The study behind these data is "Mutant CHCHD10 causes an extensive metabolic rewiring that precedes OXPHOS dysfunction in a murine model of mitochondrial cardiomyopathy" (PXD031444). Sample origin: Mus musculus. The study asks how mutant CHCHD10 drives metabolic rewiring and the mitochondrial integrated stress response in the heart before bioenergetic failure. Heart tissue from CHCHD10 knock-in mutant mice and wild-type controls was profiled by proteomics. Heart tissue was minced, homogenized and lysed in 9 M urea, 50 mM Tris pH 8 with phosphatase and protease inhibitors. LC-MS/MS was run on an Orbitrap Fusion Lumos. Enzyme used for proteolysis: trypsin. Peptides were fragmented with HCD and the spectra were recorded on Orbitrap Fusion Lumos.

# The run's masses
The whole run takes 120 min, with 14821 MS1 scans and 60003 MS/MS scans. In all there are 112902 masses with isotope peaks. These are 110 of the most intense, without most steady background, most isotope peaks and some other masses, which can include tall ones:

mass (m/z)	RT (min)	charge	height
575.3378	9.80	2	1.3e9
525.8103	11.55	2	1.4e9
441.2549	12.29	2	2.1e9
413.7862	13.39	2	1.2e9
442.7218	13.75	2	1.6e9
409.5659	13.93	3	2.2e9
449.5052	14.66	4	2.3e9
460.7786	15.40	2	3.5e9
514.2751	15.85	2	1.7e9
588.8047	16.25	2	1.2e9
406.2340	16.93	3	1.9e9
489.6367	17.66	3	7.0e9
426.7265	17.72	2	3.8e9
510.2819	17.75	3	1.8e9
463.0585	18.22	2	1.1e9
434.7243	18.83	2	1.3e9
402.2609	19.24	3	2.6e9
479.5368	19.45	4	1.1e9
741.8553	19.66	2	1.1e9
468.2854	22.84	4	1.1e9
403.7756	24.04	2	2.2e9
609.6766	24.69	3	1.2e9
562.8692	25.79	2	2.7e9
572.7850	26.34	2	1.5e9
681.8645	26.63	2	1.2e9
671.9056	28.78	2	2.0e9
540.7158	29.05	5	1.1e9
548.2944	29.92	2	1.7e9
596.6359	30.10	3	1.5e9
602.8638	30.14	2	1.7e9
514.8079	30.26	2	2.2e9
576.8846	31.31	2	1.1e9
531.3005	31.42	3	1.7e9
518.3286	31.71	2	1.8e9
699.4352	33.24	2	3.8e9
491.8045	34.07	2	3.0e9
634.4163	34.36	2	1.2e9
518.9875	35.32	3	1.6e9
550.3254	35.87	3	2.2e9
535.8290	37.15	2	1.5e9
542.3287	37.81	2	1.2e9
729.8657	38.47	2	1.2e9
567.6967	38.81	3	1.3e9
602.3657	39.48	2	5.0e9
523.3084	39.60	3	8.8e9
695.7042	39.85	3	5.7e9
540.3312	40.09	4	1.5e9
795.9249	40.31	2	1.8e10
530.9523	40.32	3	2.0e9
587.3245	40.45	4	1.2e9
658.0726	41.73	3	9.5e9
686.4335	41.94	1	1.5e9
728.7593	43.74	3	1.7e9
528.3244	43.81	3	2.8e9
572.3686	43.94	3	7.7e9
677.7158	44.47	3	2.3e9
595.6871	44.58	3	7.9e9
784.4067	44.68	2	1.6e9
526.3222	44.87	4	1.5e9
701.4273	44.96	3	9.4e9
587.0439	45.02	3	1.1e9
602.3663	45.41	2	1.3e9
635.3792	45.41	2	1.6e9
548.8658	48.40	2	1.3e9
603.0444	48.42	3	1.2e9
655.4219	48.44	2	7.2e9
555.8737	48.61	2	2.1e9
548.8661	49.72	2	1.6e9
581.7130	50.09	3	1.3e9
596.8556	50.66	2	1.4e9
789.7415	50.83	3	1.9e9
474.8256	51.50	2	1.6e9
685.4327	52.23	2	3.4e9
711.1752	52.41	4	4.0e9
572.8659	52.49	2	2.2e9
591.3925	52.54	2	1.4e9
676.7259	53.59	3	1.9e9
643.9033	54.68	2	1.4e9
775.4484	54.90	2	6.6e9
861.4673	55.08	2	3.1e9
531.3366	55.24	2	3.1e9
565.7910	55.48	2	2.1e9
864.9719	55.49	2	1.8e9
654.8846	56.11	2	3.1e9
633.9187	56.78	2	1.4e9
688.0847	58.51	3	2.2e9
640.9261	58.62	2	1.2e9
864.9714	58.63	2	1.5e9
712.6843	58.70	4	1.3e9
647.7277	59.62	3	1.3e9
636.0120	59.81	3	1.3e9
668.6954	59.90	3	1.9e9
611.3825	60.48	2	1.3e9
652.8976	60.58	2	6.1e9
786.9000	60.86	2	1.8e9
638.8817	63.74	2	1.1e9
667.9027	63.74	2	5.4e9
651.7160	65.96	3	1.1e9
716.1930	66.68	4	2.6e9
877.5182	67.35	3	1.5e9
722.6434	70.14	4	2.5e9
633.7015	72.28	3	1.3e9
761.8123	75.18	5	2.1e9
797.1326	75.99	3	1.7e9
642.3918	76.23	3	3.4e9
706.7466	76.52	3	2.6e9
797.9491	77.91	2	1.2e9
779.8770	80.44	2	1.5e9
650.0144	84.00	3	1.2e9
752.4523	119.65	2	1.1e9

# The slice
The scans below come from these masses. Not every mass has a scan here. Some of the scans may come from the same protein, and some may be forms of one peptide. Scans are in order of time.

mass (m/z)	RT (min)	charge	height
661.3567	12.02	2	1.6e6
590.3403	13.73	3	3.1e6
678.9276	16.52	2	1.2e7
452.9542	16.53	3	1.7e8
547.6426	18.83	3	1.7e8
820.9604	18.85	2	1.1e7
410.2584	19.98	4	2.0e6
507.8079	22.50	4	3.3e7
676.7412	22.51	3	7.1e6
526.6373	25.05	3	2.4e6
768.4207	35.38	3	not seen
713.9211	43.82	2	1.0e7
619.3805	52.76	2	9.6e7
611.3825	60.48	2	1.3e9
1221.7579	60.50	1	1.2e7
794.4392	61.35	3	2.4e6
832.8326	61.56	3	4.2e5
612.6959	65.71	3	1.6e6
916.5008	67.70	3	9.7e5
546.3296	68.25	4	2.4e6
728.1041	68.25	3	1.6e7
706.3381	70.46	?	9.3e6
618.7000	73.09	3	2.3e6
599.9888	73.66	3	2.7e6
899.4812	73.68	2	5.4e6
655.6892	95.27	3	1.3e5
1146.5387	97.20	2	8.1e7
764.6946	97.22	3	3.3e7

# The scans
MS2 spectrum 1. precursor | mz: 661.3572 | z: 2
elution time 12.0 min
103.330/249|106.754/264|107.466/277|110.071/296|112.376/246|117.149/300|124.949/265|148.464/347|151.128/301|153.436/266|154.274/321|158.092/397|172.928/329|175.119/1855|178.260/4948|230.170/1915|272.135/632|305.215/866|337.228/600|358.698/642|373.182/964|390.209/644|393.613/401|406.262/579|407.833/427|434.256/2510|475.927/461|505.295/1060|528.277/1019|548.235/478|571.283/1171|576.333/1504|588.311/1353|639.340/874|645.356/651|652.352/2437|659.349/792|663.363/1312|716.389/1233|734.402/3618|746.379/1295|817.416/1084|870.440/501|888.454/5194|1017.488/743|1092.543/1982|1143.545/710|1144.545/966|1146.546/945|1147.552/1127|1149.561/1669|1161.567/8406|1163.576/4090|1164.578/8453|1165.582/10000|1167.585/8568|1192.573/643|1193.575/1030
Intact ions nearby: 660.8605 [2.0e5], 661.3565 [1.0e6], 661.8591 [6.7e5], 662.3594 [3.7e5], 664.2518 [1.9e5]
Suggested sequence: [TMTpro]-EAASAPTTGGR [firm, 99%]
Source protein: UPF0690 protein C1orf52 homolog (Q9CWU4)
Marked peaks: 888.45 = y10, 734.40 = b5, 434.26 = b1, 652.35 = precursor-H2O 2+, 175.12 = y1, 576.33 = b3, 588.31 = y6, 663.36 = b4, 746.38 = y8, 716.39 = b5-H2O, 571.28 = y6-NH3, 817.42 = y9, 505.30 = b2, 373.18 = y4-NH3, 305.22 = cleaved tag, 659.35 = y7, 645.36 = b4-H2O, 390.21 = y4, 272.14 = y3-NH3, 406.26 = a1, 870.44 = y10-H2O, 158.09 = y1-NH3

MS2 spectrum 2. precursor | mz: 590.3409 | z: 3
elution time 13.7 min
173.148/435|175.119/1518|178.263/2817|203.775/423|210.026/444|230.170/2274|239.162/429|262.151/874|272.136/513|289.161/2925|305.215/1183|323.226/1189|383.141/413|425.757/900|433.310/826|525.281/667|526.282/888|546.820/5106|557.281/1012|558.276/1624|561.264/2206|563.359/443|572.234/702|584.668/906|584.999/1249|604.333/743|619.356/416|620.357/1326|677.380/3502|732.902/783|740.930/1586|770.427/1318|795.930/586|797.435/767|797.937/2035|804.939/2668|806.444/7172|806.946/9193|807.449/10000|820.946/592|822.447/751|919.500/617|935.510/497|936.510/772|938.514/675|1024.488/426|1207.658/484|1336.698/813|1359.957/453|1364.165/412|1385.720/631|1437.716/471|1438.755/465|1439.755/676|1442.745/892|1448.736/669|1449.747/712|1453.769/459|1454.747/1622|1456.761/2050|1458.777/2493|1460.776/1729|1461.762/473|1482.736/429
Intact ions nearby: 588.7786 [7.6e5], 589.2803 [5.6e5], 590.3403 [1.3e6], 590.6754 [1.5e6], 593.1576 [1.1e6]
Suggested sequence: K[TMTpro]EDIEK[TMTpro]ENR [tentative, 60%]; or [TMTpro]-KEDIEK[TMTpro]ENR [speculative, 30%]
Positional isomers that this scan does not fully resolve.
Source protein: Troponin I, cardiac muscle (Tnni3, P48787)
Marked peaks (best match): 546.82 = y6 2+, 677.38 = b3, 289.16 = y2, 740.93 = b7 2+, 175.12 = y1, 585.00 = precursor-NH3 3+ M+1, 305.22 = cleaved tag, 584.67 = precursor-NH3 3+, 425.76 = y4 2+, 1336.70 = y8, 604.33 = y7 2+, 919.50 = b5, 272.14 = y2-NH3, 1207.66 = y7

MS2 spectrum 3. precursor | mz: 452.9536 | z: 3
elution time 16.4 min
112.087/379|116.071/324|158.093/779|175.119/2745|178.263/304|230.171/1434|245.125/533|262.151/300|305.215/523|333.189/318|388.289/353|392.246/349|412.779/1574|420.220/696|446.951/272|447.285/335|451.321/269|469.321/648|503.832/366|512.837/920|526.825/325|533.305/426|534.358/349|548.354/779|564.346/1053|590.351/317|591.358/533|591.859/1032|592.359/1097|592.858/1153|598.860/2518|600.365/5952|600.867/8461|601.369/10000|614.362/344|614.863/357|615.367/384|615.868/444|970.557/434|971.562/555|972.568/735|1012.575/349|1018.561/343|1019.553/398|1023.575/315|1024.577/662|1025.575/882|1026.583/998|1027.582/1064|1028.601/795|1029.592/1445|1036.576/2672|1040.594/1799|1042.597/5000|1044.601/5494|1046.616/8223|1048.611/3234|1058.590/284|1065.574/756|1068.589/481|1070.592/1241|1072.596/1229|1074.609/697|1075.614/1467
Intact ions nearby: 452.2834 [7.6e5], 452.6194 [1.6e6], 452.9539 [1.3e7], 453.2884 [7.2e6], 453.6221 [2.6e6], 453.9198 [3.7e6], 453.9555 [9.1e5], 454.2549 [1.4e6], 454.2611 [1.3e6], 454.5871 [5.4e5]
Suggested sequence: [TMTpro]-SK[TMTpro]ISASR [good, 90%]
Source protein: Troponin I, cardiac muscle (Tnni3, P48787)
Marked peaks: 175.12 = y1, 412.78 = b2 2+, 512.84 = b4 2+, 548.35 = b5 2+, 158.09 = y1-NH3, 420.22 = y4, 469.32 = b3 2+, 245.13 = y2-NH3, 305.22 = cleaved tag, 533.31 = y5, 112.09 = Imm-R-NH3, 503.83 = b4-H2O 2+, 392.25 = b1, 447.29 = precursor-H2O 3+ M+1, 333.19 = y3, 262.15 = y2, 446.95 = precursor-H2O 3+

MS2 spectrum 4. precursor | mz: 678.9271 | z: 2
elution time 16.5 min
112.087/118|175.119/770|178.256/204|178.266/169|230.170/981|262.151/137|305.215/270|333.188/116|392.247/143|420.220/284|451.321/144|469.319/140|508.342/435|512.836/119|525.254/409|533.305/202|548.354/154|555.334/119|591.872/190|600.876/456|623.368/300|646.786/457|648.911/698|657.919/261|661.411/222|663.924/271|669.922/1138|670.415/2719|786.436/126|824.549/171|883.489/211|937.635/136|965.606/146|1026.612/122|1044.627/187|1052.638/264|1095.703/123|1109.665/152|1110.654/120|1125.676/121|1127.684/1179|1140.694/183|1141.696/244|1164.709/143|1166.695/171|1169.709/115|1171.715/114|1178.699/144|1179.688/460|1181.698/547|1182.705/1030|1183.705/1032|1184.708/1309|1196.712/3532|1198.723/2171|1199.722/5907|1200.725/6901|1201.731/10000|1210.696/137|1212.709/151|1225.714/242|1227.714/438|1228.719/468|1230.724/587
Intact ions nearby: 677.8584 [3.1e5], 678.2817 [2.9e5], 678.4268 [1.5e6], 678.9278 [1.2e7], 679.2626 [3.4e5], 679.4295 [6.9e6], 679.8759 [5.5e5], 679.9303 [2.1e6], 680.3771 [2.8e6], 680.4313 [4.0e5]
The same neutral mass as scan 3, in a different charge state and at about the same time. The peaks in common include scan 3's b1, b4 2+, b5 2+, y1, y2, y3, y4 and y5.
Suggested sequence: [TMTpro]-SK[TMTpro]ISASR [good, 90%]
Source protein: Troponin I, cardiac muscle (Tnni3, P48787)
Marked peaks: 670.42 = precursor-NH3 2+, 669.92 = precursor-H2O 2+, 175.12 = y1, 420.22 = y4, 305.22 = cleaved tag, 533.31 = y5, 591.87 = b6 2+, 824.55 = b2, 548.35 = b5 2+, 965.61 = y6, 392.25 = b1, 262.15 = y2, 937.64 = b3, 1095.70 = b5, 512.84 = b4 2+, 112.09 = Imm-R-NH3, 333.19 = y3

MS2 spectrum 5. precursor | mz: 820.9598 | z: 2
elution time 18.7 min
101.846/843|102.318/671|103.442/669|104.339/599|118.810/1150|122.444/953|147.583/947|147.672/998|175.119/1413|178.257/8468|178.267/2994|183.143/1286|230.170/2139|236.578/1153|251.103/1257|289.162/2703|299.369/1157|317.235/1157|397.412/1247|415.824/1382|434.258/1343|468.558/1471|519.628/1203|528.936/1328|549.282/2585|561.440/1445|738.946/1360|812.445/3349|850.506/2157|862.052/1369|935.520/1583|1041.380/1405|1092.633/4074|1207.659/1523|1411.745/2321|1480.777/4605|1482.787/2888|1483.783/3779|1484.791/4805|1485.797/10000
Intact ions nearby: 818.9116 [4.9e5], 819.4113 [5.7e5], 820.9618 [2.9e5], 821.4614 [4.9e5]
Suggested sequence: [TMTpro]-EDIEK[TMTpro]ENR [good, 95%]
Source protein: Troponin I, cardiac muscle (Tnni3, P48787)
Marked peaks: 1092.63 = y6, 812.45 = precursor-NH3 2+, 289.16 = y2, 549.28 = b2, 850.51 = y4, 1207.66 = y7, 175.12 = y1, 434.26 = b1

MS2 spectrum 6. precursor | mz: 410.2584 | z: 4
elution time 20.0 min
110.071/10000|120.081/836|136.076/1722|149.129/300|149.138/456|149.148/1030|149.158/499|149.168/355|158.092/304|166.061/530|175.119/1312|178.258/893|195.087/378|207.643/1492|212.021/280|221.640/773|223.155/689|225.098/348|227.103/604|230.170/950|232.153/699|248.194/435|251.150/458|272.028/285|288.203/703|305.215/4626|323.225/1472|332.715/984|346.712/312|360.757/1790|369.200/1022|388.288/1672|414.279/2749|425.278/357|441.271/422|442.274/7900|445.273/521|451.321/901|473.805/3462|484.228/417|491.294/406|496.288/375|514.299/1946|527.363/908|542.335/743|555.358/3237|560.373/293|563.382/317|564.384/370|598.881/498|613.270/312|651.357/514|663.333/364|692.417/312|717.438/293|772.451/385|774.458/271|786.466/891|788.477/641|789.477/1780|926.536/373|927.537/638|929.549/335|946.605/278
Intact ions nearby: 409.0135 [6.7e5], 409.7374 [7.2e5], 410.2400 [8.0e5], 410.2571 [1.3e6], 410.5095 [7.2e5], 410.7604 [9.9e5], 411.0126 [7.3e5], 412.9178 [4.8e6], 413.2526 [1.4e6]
Suggested sequence: [TMTpro]-HIHPELRK[TMTpro] [firm, 99%]
Source protein: Xin actin-binding repeat-containing protein 1 (Xirp1, O70373) (or a close relative)
Marked peaks: 110.07 = Imm-H, 442.27 = b1, 305.22 = cleaved tag, 473.81 = y5 2+, 555.36 = b2, 414.28 = a1, 360.76 = y3 2+, 789.48 = b4, 527.36 = a2, 451.32 = y1, 221.64 = b1 2+, 542.34 = y6 2+, 223.16 = IH-CO internal, 227.10 = PE internal, 598.88 = y7 2+, 251.15 = IH internal, 496.29 = PELR internal, 425.28 = y4 2+, 692.42 = b3, 346.71 = b3 2+, 946.61 = y5

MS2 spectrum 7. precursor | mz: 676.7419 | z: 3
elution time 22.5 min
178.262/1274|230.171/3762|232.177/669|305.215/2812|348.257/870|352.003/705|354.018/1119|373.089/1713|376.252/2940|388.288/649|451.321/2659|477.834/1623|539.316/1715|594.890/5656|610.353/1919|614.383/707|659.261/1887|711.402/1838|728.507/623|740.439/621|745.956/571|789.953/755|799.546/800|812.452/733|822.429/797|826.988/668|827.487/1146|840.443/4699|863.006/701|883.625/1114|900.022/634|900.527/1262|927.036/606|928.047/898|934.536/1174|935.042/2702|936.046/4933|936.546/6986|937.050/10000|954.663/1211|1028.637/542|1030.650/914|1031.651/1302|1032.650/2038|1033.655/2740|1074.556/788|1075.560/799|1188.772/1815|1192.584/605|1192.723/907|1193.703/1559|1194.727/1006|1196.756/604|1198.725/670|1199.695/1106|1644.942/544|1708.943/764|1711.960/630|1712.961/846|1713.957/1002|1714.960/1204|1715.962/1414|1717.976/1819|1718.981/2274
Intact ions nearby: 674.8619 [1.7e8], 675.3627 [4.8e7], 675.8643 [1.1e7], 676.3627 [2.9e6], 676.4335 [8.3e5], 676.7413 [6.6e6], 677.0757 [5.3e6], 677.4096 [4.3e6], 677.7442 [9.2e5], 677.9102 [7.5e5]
Suggested sequence: [TMTpro]-AYATEPHAK[TMTpro]K[TMTpro] [firm, 99%]
Source protein: Troponin I, cardiac muscle (Tnni3, P48787)
Marked peaks: 594.89 = y5 2+, 840.44 = b5, 376.25 = b1, 305.22 = cleaved tag, 451.32 = y1, 610.35 = b3, 711.40 = b4, 1188.77 = y5, 539.32 = b2, 477.83 = y3 2+, 954.66 = y3, 827.49 = y9 2+ M+1, 883.63 = y2, 348.26 = a1, 1075.56 = b7 M+1, 822.43 = b5-H2O, 1074.56 = b7, 812.45 = a5, 826.99 = y9 2+

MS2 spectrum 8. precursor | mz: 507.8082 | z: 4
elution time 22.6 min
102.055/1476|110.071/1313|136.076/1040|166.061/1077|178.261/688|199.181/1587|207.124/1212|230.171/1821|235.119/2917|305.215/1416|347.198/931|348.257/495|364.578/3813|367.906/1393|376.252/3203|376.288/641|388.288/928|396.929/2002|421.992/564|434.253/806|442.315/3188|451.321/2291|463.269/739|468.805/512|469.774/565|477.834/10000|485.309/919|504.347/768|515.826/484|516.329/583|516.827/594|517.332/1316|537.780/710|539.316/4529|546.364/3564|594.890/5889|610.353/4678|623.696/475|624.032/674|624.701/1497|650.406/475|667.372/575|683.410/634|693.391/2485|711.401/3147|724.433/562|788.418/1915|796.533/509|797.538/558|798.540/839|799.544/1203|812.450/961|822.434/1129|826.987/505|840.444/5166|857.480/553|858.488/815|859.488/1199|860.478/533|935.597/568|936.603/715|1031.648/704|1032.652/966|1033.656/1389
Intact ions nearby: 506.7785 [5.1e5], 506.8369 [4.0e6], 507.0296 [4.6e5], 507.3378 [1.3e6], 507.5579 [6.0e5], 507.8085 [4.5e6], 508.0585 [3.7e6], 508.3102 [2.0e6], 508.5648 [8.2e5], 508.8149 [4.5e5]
Same neutral mass as scan 7, in a different charge state and at about the same time. Shared peaks include scan 7's b2, b3, b4, b5, y1, y3 2+, y5 2+ and y9 2+.
Suggested sequence: [TMTpro]-AYATEPHAK[TMTpro]K[TMTpro] [firm, 99%]
Source protein: Troponin I, cardiac muscle (Tnni3, P48787)
Marked peaks: 477.83 = y3 2+, 594.89 = y5 2+, 840.44 = b5, 610.35 = b3, 539.32 = b2, 364.58 = y4 3+, 546.36 = y4 2+, 376.25 = b1, 442.32 = y2 2+, 711.40 = b4, 235.12 = PH internal, 693.39 = b4-H2O, 451.32 = y1, 396.93 = y5 3+, 102.06 = Imm-E, 305.22 = cleaved tag, 110.07 = Imm-H, 207.12 = PH-CO internal, 822.43 = b5-H2O, 136.08 = Imm-Y, 812.45 = a5, 504.35 = AK[TMTpro] internal, 537.78 = b7 2+, 683.41 = a4, 826.99 = y9 2+, 348.26 = a1, 650.41 = y6-H2O 2+

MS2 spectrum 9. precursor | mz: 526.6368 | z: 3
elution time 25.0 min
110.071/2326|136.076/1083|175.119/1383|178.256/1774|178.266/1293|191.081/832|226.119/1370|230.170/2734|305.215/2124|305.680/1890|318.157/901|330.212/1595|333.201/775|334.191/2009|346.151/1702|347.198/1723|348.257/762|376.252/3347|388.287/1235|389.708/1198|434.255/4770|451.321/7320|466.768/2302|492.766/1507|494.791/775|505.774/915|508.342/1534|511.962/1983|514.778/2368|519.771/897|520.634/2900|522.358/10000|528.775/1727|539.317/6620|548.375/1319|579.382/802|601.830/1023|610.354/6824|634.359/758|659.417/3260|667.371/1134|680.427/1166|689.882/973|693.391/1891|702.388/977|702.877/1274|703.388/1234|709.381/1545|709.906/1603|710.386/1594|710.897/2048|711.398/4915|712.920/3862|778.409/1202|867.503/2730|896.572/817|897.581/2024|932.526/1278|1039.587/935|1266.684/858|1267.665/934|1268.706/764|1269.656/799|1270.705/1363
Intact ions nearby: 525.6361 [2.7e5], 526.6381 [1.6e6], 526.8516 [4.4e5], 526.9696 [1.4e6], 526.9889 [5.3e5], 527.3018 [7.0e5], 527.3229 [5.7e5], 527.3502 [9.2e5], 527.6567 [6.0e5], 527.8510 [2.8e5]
Suggested sequence: [TMTpro]-AYATE[Dehydrated]PHAK[TMTpro] [tentative, 45%]; or [TMTpro]-AYATPE[Dehydrated]HAK[TMTpro] [speculative, 20%]; or [TMTpro]-AYAT[Dehydrated]EPHAK[TMTpro] [speculative, 20%]
Source protein: Troponin I, cardiac muscle (Tnni3, P48787), if the peptide is right
Marked peaks (best match): 522.36 = y2, 451.32 = y1, 610.35 = b3, 539.32 = b2, 711.40 = b4, 434.26 = y5 2+, 376.25 = b1, 659.42 = y3, 520.63 = precursor-H2O 3+, 867.50 = y5, 110.07 = Imm-H, 305.22 = cleaved tag, 693.39 = b4-H2O, 528.78 = b7 2+, 347.20 = y7 3+, 346.15 = E[Dehydrated]PH internal, 330.21 = y3 2+, 136.08 = Imm-Y, 601.83 = y8 2+, 1039.59 = y7, 519.77 = b7-H2O 2+, 348.26 = a1

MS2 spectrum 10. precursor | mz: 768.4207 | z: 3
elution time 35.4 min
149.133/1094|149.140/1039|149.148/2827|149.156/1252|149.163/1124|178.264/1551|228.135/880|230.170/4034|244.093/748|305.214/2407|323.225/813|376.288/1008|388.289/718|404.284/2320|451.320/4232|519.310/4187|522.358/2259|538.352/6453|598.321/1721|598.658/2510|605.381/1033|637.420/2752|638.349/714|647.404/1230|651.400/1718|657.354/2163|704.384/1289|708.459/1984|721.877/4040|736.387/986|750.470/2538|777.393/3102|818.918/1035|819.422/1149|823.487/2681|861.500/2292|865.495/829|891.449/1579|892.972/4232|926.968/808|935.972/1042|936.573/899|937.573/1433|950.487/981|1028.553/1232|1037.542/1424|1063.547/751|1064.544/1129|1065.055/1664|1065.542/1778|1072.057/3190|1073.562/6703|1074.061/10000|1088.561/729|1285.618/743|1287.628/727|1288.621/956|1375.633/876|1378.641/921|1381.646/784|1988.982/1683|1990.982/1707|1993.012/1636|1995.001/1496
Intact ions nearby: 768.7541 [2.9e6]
Suggested sequence: VDK[TMTpro]VDEERYDVEAK[TMTpro] [firm, 99%]
Source protein: Troponin I, cardiac muscle (Tnni3, P48787)
Marked peaks: 451.32 = y1, 721.88 = y9 2+, 777.39 = b10 2+, 750.47 = y4, 305.21 = cleaved tag, 861.50 = b5, 522.36 = y2, 657.35 = y8 2+, 651.40 = y3, 891.45 = b12 2+, 1028.55 = y6, 647.40 = b3, 865.50 = y5, 926.97 = b13 2+, 638.35 = b8 2+

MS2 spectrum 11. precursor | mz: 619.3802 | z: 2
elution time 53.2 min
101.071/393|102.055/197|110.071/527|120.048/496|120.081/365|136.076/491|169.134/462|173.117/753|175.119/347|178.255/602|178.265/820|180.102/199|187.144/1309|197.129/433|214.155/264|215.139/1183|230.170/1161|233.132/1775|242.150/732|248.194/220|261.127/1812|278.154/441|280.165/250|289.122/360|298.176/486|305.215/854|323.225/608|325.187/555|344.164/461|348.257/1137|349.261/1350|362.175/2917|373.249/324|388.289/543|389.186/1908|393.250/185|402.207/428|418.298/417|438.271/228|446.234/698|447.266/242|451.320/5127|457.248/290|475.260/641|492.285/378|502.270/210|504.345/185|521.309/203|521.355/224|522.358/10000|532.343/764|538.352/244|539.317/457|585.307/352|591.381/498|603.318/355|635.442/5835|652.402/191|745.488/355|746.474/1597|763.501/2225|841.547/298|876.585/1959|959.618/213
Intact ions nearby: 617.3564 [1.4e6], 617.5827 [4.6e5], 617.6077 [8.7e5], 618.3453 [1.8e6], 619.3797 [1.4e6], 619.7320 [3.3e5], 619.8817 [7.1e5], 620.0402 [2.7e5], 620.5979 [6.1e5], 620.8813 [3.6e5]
Suggested sequence: TLM[Oxidation]LQIAK[TMTpro] [firm, 99%]
Source protein: Troponin I, cardiac muscle (Tnni3, P48787)
Marked peaks: 522.36 = y2, 635.44 = y3, 451.32 = y1, 362.18 = b3, 763.50 = y4, 876.59 = y5, 389.19 = M[Oxidation]LQ internal, 261.13 = LM[Oxidation] internal, 233.13 = LM[Oxidation]-CO internal, 746.47 = y4-NH3, 187.14 = a2, 215.14 = b2, 305.22 = cleaved tag, 242.15 = LQ internal, 475.26 = b4, 298.18 = b3-CH4SO, 344.16 = b3-H2O, 539.32 = b5-CH4SO, 197.13 = b2-H2O, 101.07 = Imm-Q, 603.32 = b5, 745.49 = y4-H2O, 585.31 = b5-H2O, 457.25 = b4-H2O, 214.16 = LQ-CO internal, 447.27 = a4, 959.62 = y6-CH4SO, 502.27 = LM[Oxidation]LQ internal, 652.40 = b6-CH4SO, 504.35 = y2-H2O

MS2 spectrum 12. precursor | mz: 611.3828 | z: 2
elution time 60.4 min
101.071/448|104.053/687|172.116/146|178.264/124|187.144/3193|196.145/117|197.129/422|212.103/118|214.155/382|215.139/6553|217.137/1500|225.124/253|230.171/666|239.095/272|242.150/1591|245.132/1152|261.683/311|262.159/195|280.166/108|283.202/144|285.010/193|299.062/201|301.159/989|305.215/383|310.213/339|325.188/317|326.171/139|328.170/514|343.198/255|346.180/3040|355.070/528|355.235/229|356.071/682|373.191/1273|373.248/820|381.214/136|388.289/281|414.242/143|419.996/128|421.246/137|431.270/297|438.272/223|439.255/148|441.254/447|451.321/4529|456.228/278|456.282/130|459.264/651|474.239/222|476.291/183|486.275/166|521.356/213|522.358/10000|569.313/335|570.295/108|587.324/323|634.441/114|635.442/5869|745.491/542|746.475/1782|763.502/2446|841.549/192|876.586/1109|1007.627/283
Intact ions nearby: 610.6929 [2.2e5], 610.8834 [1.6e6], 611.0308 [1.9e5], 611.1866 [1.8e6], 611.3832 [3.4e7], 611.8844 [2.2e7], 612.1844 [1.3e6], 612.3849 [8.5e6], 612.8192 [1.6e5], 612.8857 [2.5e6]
Compared with scan 11, the neutral mass is about 15.99 Da lighter. Recurring here: scan 11's b2, y1, y2, y3, y4 and y5. Shifted by that mass: that scan's b3 to 346.18, b4 to 459.26, b5 to 587.32.
Suggested sequence: TLMLQIAK[TMTpro] [firm, 99%]
Source protein: Troponin I, cardiac muscle (Tnni3, P48787)
Marked peaks: 522.36 = y2, 215.14 = b2, 635.44 = y3, 451.32 = y1, 187.14 = a2, 346.18 = b3, 763.50 = y4, 746.48 = y4-NH3, 242.15 = LQ internal, 217.14 = LM-CO internal, 373.19 = MLQ internal, 245.13 = LM internal, 876.59 = y5, 104.05 = Imm-M, 459.26 = b4, 745.49 = y4-H2O, 328.17 = b3-H2O, 101.07 = Imm-Q, 441.25 = b4-H2O, 197.13 = b2-H2O, 305.22 = cleaved tag, 214.16 = LQ-CO internal, 569.31 = b5-H2O, 587.32 = b5, 431.27 = a4, 1007.63 = y6, 355.24 = LQI internal, 486.28 = LMLQ internal, 570.30 = b5-NH3

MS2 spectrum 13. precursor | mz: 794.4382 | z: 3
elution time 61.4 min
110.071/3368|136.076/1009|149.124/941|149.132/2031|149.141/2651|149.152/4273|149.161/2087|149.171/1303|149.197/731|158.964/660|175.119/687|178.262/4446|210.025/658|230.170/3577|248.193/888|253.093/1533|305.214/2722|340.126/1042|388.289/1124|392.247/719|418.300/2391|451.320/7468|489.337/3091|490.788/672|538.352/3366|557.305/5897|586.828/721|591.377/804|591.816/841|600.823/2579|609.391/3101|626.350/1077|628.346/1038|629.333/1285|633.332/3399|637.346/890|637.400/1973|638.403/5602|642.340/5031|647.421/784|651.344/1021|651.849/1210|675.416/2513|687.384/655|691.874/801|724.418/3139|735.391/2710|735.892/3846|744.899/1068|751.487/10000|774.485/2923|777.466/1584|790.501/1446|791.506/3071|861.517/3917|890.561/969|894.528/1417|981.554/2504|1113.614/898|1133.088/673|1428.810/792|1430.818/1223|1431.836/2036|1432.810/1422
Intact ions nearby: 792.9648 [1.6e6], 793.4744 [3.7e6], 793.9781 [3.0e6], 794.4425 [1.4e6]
Suggested sequence: [TMTpro]-LAWVSHDSTVSVADASK[TMTpro] [firm, 99%]
Source protein: Actin-related protein 2/3 complex subunit 1A (Arpc1a, Q9R0Q6)
Marked peaks: 451.32 = y1, 557.31 = b7 2+, 642.34 = b9-H2O 2+, 861.52 = b5, 735.89 = b11-H2O 2+ M+1, 110.07 = Imm-H, 538.35 = y2, 724.42 = y4, 609.39 = y3, 489.34 = b2, 774.49 = b4, 305.21 = cleaved tag, 735.39 = b11-H2O 2+, 600.82 = b8 2+, 675.42 = b3, 981.55 = y7, 418.30 = b1, 253.09 = HD internal, 894.53 = y6, 651.85 = b9 2+ M+1, 340.13 = SHD internal, 651.34 = b9 2+, 1113.61 = b7, 591.82 = b8-H2O 2+, 591.38 = y3-H2O, 691.87 = b10-H2O 2+, 647.42 = a3, 490.79 = b6-H2O 2+

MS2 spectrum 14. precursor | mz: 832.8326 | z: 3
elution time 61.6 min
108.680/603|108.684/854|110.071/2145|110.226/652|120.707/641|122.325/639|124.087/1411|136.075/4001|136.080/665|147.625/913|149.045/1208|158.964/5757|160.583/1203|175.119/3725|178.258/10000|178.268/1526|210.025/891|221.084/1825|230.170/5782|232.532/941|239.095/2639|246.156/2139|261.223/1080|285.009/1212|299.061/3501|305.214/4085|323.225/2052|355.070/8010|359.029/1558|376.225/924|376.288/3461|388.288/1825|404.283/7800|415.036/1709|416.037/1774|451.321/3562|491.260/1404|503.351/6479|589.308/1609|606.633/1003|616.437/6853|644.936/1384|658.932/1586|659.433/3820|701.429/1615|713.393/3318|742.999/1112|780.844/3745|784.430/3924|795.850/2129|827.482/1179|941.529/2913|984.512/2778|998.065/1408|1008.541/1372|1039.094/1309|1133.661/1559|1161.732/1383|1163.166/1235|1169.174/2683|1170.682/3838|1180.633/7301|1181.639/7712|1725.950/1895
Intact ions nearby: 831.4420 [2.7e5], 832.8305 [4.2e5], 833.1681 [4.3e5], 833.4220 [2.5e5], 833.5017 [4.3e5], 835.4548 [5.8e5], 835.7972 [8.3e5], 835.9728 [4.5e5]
Suggested sequence: [TMTpro]-VVLPNGK[TMTpro]PVAQ[Deamidated]APLQEAR [fair, 80%]
Source protein: Xin actin-binding repeat-containing protein 1 (Xirp1, O70373), if the peptide is right
Marked peaks: 404.28 = b1, 1181.64 = y11 M+1, 1180.63 = y11, 616.44 = b3, 503.35 = b2, 305.21 = cleaved tag, 784.43 = y7, 175.12 = y1, 376.29 = a1, 713.39 = y6, 984.51 = y9, 246.16 = y2, 701.43 = PNGK[TMTpro] internal, 658.93 = b7 2+

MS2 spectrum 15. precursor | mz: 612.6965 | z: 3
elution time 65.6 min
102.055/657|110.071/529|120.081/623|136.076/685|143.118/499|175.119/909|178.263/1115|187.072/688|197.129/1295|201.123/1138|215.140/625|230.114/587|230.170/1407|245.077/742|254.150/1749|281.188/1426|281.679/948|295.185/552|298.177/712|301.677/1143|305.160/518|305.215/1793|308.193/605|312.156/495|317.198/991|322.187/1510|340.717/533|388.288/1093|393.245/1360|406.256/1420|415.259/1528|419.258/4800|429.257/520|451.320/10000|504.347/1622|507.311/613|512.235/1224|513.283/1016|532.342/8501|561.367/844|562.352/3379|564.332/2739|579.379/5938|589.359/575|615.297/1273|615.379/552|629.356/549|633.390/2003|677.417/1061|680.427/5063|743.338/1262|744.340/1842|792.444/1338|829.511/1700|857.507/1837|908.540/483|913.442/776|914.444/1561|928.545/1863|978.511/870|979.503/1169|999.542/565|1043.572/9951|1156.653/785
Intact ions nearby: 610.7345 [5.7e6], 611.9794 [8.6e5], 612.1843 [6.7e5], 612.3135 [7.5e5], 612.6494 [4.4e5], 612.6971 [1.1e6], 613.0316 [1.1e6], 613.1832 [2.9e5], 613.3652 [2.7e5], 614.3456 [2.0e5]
Suggested sequence: [TMTpro]-NITE[Dehydrated]IADLTQK[TMTpro] [good, 85%]
Source protein: Troponin I, cardiac muscle (Tnni3, P48787)
Marked peaks: 451.32 = y1, 1043.57 = b7, 532.34 = b2, 579.38 = y2, 680.43 = y3, 419.26 = b1, 562.35 = y2-NH3, 633.39 = b3, 928.55 = b6, 857.51 = b5, 305.22 = cleaved tag, 829.51 = a5, 504.35 = a2, 197.13 = IT-H2O internal, 281.68 = y2-NH3 2+, 561.37 = y2-H2O, 1156.65 = b8, 187.07 = AD internal, 215.14 = IT internal, 230.11 = TQ internal, 615.38 = b3-H2O, 340.72 = y3 2+, 908.54 = y5

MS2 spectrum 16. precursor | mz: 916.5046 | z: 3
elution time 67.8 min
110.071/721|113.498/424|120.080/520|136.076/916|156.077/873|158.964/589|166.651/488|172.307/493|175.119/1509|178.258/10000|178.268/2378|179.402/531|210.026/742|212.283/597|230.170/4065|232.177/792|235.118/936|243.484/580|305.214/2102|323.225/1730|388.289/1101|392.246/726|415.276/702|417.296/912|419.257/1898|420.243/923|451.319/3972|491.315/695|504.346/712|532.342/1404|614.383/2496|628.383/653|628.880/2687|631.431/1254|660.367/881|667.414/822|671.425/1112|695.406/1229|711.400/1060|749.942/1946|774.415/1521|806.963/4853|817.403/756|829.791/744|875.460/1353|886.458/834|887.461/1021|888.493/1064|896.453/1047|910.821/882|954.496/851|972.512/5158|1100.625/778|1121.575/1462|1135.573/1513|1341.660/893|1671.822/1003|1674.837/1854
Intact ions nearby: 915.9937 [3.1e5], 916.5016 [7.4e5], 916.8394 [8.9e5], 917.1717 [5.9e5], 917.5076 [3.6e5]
Suggested sequence: [TMTpro]-NIYK[TMTpro]EIENYPTC[Carbamidomethyl]YK[TMTpro] [firm, 99%]
Source protein: Gamma-soluble NSF attachment protein (Napg, Q9CWZ7)
Marked peaks: 972.51 = y5, 806.96 = b8 2+, 451.32 = y1, 628.88 = b5 2+, 614.38 = y2, 305.21 = cleaved tag, 749.94 = b7 2+, 419.26 = b1, 774.42 = y3, 1135.57 = y6, 532.34 = b2, 875.46 = y4, 695.41 = b3, 888.49 = b9 2+, 136.08 = Imm-Y, 910.82 = precursor-NH3 3+, 954.50 = y5-H2O, 667.41 = a3, 504.35 = a2

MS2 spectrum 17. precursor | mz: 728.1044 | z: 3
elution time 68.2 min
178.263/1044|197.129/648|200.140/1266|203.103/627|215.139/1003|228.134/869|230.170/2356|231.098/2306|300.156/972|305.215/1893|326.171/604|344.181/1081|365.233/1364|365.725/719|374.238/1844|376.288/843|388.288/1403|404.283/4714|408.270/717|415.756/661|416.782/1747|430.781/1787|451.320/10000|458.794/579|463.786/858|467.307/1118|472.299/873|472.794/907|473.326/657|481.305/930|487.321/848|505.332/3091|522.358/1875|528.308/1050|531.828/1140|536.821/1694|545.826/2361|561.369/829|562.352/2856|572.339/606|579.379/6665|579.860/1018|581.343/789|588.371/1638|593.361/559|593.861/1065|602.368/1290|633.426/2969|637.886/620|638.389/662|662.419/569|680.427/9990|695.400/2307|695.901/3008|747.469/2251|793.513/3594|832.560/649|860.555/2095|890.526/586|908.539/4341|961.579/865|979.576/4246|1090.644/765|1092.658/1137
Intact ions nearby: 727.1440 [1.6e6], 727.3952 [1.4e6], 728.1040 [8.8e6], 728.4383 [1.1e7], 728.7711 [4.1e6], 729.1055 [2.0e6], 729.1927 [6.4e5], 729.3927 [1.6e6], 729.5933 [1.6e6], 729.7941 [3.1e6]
Against scan 15, the neutral mass is about 346.22 Da heavier. Recurring here: that scan's y1, y2, y3 and y5.
Suggested sequence: VTK[TMTpro]NITEIADLTQK[TMTpro] [firm, 99%]
Source protein: Troponin I, cardiac muscle (Tnni3, P48787)
Marked peaks: 451.32 = y1, 680.43 = y3, 579.38 = y2, 908.54 = y5, 979.58 = y6, 793.51 = y4, 695.90 = b10 2+ M+1, 633.43 = b3, 562.35 = y2-NH3, 545.83 = b7 2+, 695.40 = b10 2+, 231.10 = TE internal, 747.47 = b4, 860.56 = b5, 305.22 = cleaved tag, 374.24 = b4 2+, 430.78 = b5 2+, 536.82 = b7-H2O 2+, 365.23 = b4-H2O 2+, 602.37 = b8 2+, 200.14 = NI-CO internal, 1092.66 = y7, 344.18 = ITE internal, 215.14 = IT internal, 300.16 = IAD internal, 481.31 = b6 2+, 472.79 = b6-NH3 2+, 472.30 = b6-H2O 2+, 228.13 = NI internal, 561.37 = y2-H2O, 1090.64 = b7, 365.73 = b4-NH3 2+, 638.39 = b9 2+ M+1, 832.56 = a5, 197.13 = IT-H2O internal, 203.10 = TE-CO internal, 637.89 = b9 2+, 326.17 = ITE-H2O internal, 890.53 = y5-H2O, 662.42 = y3-H2O, 593.36 = b8-H2O 2+

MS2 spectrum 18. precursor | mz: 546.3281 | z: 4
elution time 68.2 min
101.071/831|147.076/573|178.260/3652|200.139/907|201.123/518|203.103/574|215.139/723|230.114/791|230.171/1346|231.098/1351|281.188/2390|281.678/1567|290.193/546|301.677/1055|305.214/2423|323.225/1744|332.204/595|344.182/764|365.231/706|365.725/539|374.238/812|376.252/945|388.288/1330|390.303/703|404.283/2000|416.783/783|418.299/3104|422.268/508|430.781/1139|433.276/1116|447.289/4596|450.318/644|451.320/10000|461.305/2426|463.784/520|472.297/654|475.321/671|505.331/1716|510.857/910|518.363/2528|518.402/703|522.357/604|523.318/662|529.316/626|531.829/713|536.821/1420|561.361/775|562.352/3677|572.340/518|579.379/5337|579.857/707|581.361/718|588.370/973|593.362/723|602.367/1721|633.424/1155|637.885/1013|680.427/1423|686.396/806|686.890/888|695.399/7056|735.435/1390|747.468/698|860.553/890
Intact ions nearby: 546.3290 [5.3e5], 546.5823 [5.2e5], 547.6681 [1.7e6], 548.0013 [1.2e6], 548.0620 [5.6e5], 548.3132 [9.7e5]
Same neutral mass as scan 17, at another charge and at about the same time. The peaks in common include that scan's b5, b5 2+, b8 2+, b9 2+, b10 2+, y1, y2 and y3.
Suggested sequence: VTK[TMTpro]NITEIADLTQK[TMTpro] [firm, 99%]
Source protein: Troponin I, cardiac muscle (Tnni3, P48787)
Marked peaks: 451.32 = y1, 695.40 = b10 2+, 579.38 = y2, 562.35 = y2-NH3, 305.21 = cleaved tag, 602.37 = b8 2+, 281.68 = y2-NH3 2+, 680.43 = y3, 536.82 = b7-H2O 2+, 231.10 = TE internal, 633.42 = b3, 430.78 = b5 2+, 637.89 = b9 2+, 860.55 = b5, 686.89 = b10-NH3 2+, 101.07 = Imm-Q, 374.24 = b4 2+, 686.40 = b10-H2O 2+, 230.11 = TQ internal, 344.18 = ITE internal, 215.14 = IT internal, 593.36 = b8-H2O 2+, 365.23 = b4-H2O 2+, 747.47 = b4, 472.30 = b6-H2O 2+, 332.20 = y3-NH3 2+, 203.10 = TE-CO internal, 290.19 = y2 2+, 365.73 = b4-NH3 2+, 201.12 = b2, 422.27 = b5-NH3 2+

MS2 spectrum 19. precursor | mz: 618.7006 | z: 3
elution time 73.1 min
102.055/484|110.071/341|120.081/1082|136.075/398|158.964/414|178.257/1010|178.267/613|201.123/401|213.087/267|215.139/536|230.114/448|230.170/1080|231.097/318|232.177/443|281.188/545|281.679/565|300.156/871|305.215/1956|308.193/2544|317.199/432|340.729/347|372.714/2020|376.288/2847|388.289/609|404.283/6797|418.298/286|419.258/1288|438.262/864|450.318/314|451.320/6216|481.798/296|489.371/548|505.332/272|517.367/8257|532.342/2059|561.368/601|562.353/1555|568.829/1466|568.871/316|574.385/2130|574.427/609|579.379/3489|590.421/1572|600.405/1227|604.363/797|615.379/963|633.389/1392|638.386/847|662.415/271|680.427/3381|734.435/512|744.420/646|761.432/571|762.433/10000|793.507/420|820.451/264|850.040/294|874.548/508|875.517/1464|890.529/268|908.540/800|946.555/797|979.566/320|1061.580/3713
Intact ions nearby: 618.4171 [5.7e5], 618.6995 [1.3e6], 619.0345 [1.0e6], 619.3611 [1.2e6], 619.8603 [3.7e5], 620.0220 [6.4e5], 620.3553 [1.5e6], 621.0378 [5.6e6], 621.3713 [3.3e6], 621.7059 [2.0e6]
Compared with scan 15, this peptide measures about 18.01 Da heavier. Shared peaks include that scan's b1, b2, b3, y1, y2, y3 and y5. Shifted by that mass: scan 15's b5 to 875.52, b6 to 946.56, b7 to 1061.58.
Suggested sequence: [TMTpro]-NITEIADLTQK[TMTpro] [firm, 99%]
Source protein: Troponin I, cardiac muscle (Tnni3, P48787)
Marked peaks: 762.43 = b4, 451.32 = y1, 1061.58 = b7, 579.38 = y2, 680.43 = y3, 532.34 = b2, 305.22 = cleaved tag, 562.35 = y2-NH3, 875.52 = b5, 633.39 = b3, 419.26 = b1, 615.38 = b3-H2O, 300.16 = IAD internal, 908.54 = y5, 946.56 = b6, 744.42 = b4-H2O, 561.37 = y2-H2O, 281.68 = y2-NH3 2+, 215.14 = IT internal, 734.44 = a4, 102.06 = Imm-E, 230.11 = TQ internal, 793.51 = y4, 979.57 = y6, 231.10 = TE internal, 662.42 = y3-H2O, 890.53 = y5-H2O, 213.09 = TE-H2O internal

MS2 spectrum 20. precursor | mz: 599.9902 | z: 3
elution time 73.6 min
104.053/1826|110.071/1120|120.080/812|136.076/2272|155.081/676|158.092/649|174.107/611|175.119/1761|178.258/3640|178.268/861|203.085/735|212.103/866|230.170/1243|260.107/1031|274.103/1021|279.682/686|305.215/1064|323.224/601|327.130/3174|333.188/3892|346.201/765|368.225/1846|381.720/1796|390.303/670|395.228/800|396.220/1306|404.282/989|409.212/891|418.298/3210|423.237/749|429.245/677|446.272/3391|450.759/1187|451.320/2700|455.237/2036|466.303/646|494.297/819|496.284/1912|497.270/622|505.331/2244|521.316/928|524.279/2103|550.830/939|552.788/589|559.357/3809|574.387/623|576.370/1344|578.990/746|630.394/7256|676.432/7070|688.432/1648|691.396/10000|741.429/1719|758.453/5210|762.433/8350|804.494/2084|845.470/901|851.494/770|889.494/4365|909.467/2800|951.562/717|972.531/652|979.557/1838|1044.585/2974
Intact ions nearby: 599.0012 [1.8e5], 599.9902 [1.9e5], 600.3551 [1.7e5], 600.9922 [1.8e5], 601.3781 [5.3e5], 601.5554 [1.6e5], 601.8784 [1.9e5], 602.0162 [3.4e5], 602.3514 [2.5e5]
Suggested sequence: [TMTpro]-ISADAM[Oxidation]MQALLGTR [firm, 99%]
Source protein: Troponin I, cardiac muscle (Tnni3, P48787)
Marked peaks: 691.40 = b4, 762.43 = b5, 630.39 = y6, 758.45 = y7, 889.49 = y8, 333.19 = y3, 559.36 = y5, 446.27 = y4, 418.30 = b1, 909.47 = b6, 505.33 = b2, 104.05 = Imm-M, 175.12 = y1, 741.43 = y7-NH3, 576.37 = b3, 305.22 = cleaved tag, 260.11 = MQ internal, 274.10 = SAD internal, 845.47 = b6-CH4SO, 429.25 = y4-NH3, 390.30 = a1, 972.53 = y9-CH4SO, 158.09 = y1-NH3

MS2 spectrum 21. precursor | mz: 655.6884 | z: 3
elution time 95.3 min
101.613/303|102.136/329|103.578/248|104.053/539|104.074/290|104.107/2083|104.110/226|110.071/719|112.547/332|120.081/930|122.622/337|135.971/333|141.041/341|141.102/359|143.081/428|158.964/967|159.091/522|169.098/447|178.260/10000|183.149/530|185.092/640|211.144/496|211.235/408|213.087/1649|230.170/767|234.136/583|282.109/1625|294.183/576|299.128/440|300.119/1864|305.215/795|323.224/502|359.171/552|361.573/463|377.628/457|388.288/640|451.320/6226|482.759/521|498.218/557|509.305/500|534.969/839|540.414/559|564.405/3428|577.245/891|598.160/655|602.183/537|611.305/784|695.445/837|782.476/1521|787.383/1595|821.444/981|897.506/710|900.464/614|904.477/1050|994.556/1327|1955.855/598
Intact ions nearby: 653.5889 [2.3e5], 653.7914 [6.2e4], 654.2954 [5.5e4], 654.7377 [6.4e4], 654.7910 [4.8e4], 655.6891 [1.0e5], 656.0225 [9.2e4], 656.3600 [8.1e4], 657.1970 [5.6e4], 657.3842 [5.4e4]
Suggested sequence: NPFMSPLLAPDSMLK[TMTpro] [firm, 99%]
Source protein: Hormone-sensitive lipase (Lipe, P54310)
Marked peaks: 451.32 = y1, 564.41 = y2, 300.12 = PDS internal, 282.11 = PDS-H2O internal, 787.38 = b7, 782.48 = y4, 994.56 = y6, 120.08 = Imm-F, 577.25 = b5, 695.45 = y3, 305.22 = cleaved tag, 897.51 = y5, 900.46 = b8, 359.17 = b3, 104.05 = Imm-M

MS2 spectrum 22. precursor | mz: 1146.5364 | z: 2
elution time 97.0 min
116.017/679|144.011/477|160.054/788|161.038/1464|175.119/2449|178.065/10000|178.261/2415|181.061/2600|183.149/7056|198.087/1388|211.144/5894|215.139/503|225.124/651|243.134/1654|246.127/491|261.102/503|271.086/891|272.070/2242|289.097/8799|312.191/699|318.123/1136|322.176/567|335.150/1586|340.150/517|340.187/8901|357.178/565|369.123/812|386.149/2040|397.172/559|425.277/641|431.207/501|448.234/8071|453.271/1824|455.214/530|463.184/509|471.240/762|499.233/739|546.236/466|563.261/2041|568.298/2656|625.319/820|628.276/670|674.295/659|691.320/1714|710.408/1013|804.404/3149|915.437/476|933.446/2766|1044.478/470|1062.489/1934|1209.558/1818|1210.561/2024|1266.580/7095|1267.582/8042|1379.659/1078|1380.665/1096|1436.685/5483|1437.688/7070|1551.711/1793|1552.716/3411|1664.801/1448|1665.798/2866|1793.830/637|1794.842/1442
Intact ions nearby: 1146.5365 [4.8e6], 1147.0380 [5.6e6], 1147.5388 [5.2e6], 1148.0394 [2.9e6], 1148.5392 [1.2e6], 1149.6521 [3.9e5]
Suggested sequence: C[Carbamidomethyl]QPLELDGLGFEELQDLC[Carbamidomethyl]R [firm, 99%]
Source protein: Troponin I, cardiac muscle (Tnni3, P48787)
Marked peaks: 340.19 = PLE internal, 289.10 = b2, 448.23 = y3, 1267.58 = y10 M+1, 1266.58 = y10, 1437.69 = y12 M+1, 183.15 = PL-CO internal, 211.14 = PL internal, 1436.69 = y12, 804.40 = y6, 1665.80 = y14 M+1, 933.45 = y7, 568.30 = PLELD internal, 175.12 = y1, 272.07 = b2-NH3, 563.26 = y4, 386.15 = b3, 1210.56 = y9 M+1, 1062.49 = y8, 453.27 = PLEL internal, 1209.56 = y9, 1551.71 = y13, 691.32 = y5, 243.13 = LE internal, 335.15 = y2, 1664.80 = y14, 318.12 = y2-NH3, 1380.67 = y11 M+1, 1379.66 = y11, 271.09 = b2-H2O, 625.32 = PLELDG internal, 369.12 = b3-NH3, 471.24 = a4, 499.23 = b4, 628.28 = b5, 674.30 = y5-NH3, 225.12 = LE-H2O internal, 1793.83 = y15, 322.18 = PLE-H2O internal, 357.18 = LQD internal, 463.18 = GFEE internal, 215.14 = LE-CO internal, 261.10 = a2, 431.21 = y3-NH3, 915.44 = y7-H2O, 1044.48 = y8-H2O, 546.24 = y4-NH3

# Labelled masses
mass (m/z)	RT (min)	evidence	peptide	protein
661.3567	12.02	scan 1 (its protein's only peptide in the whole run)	[TMTpro]-EAASAPTTGGR	UPF0690 protein C1orf52 homolog (Q9CWU4) (rests on one peptide)
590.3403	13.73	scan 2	K[TMTpro]EDIEK[TMTpro]ENR (site uncertain)	Tnni3
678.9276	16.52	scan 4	[TMTpro]-SK[TMTpro]ISASR	Tnni3
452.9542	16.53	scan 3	[TMTpro]-SK[TMTpro]ISASR	Tnni3
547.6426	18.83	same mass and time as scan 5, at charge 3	[TMTpro]-EDIEK[TMTpro]ENR	Tnni3
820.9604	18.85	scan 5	[TMTpro]-EDIEK[TMTpro]ENR	Tnni3
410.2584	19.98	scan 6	[TMTpro]-HIHPELRK[TMTpro]	Xirp1 (or a close relative)
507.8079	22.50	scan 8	[TMTpro]-AYATEPHAK[TMTpro]K[TMTpro]	Tnni3
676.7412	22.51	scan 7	[TMTpro]-AYATEPHAK[TMTpro]K[TMTpro]	Tnni3
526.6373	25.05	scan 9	[TMTpro]-AYATE[Dehydrated]PHAK[TMTpro] (only a guess)	Tnni3, if the peptide is right
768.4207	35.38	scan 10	VDK[TMTpro]VDEERYDVEAK[TMTpro]	Tnni3
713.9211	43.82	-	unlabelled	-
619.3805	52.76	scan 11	TLM[Oxidation]LQIAK[TMTpro]	Tnni3
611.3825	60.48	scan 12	TLMLQIAK[TMTpro]	Tnni3
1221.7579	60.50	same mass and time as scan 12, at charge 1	TLMLQIAK[TMTpro]	Tnni3
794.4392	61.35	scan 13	[TMTpro]-LAWVSHDSTVSVADASK[TMTpro]	Arpc1a
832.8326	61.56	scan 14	[TMTpro]-VVLPNGK[TMTpro]PVAQ[Deamidated]APLQEAR (uncertain)	Xirp1, if the peptide is right
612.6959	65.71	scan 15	[TMTpro]-NITE[Dehydrated]IADLTQK[TMTpro]	Tnni3
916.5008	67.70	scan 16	[TMTpro]-NIYK[TMTpro]EIENYPTC[Carbamidomethyl]YK[TMTpro]	Napg
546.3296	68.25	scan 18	VTK[TMTpro]NITEIADLTQK[TMTpro]	Tnni3
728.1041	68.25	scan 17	VTK[TMTpro]NITEIADLTQK[TMTpro]	Tnni3
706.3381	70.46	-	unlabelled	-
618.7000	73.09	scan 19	[TMTpro]-NITEIADLTQK[TMTpro]	Tnni3
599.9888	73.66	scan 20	[TMTpro]-ISADAM[Oxidation]MQALLGTR	Tnni3
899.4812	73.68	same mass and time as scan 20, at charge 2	[TMTpro]-ISADAM[Oxidation]MQALLGTR	Tnni3
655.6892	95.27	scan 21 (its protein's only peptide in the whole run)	NPFMSPLLAPDSMLK[TMTpro]	Lipe (rests on one peptide)
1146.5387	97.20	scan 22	C[Carbamidomethyl]QPLELDGLGFEELQDLC[Carbamidomethyl]R	Tnni3
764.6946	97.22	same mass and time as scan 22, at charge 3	C[Carbamidomethyl]QPLELDGLGFEELQDLC[Carbamidomethyl]R	Tnni3

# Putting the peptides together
- Scans 2, 3, 4, 5, 7, 8, 10, 11, 12, 15, 17, 18, 19, 20 and 22: 10 peptides of Troponin I, cardiac muscle (Tnni3, P48787). These scans cover residues 29-38, 40-46, 52-59, 81-99, 105-132, 150-163 and 179-187 of its 211 residues. Scan 9 may belong here too.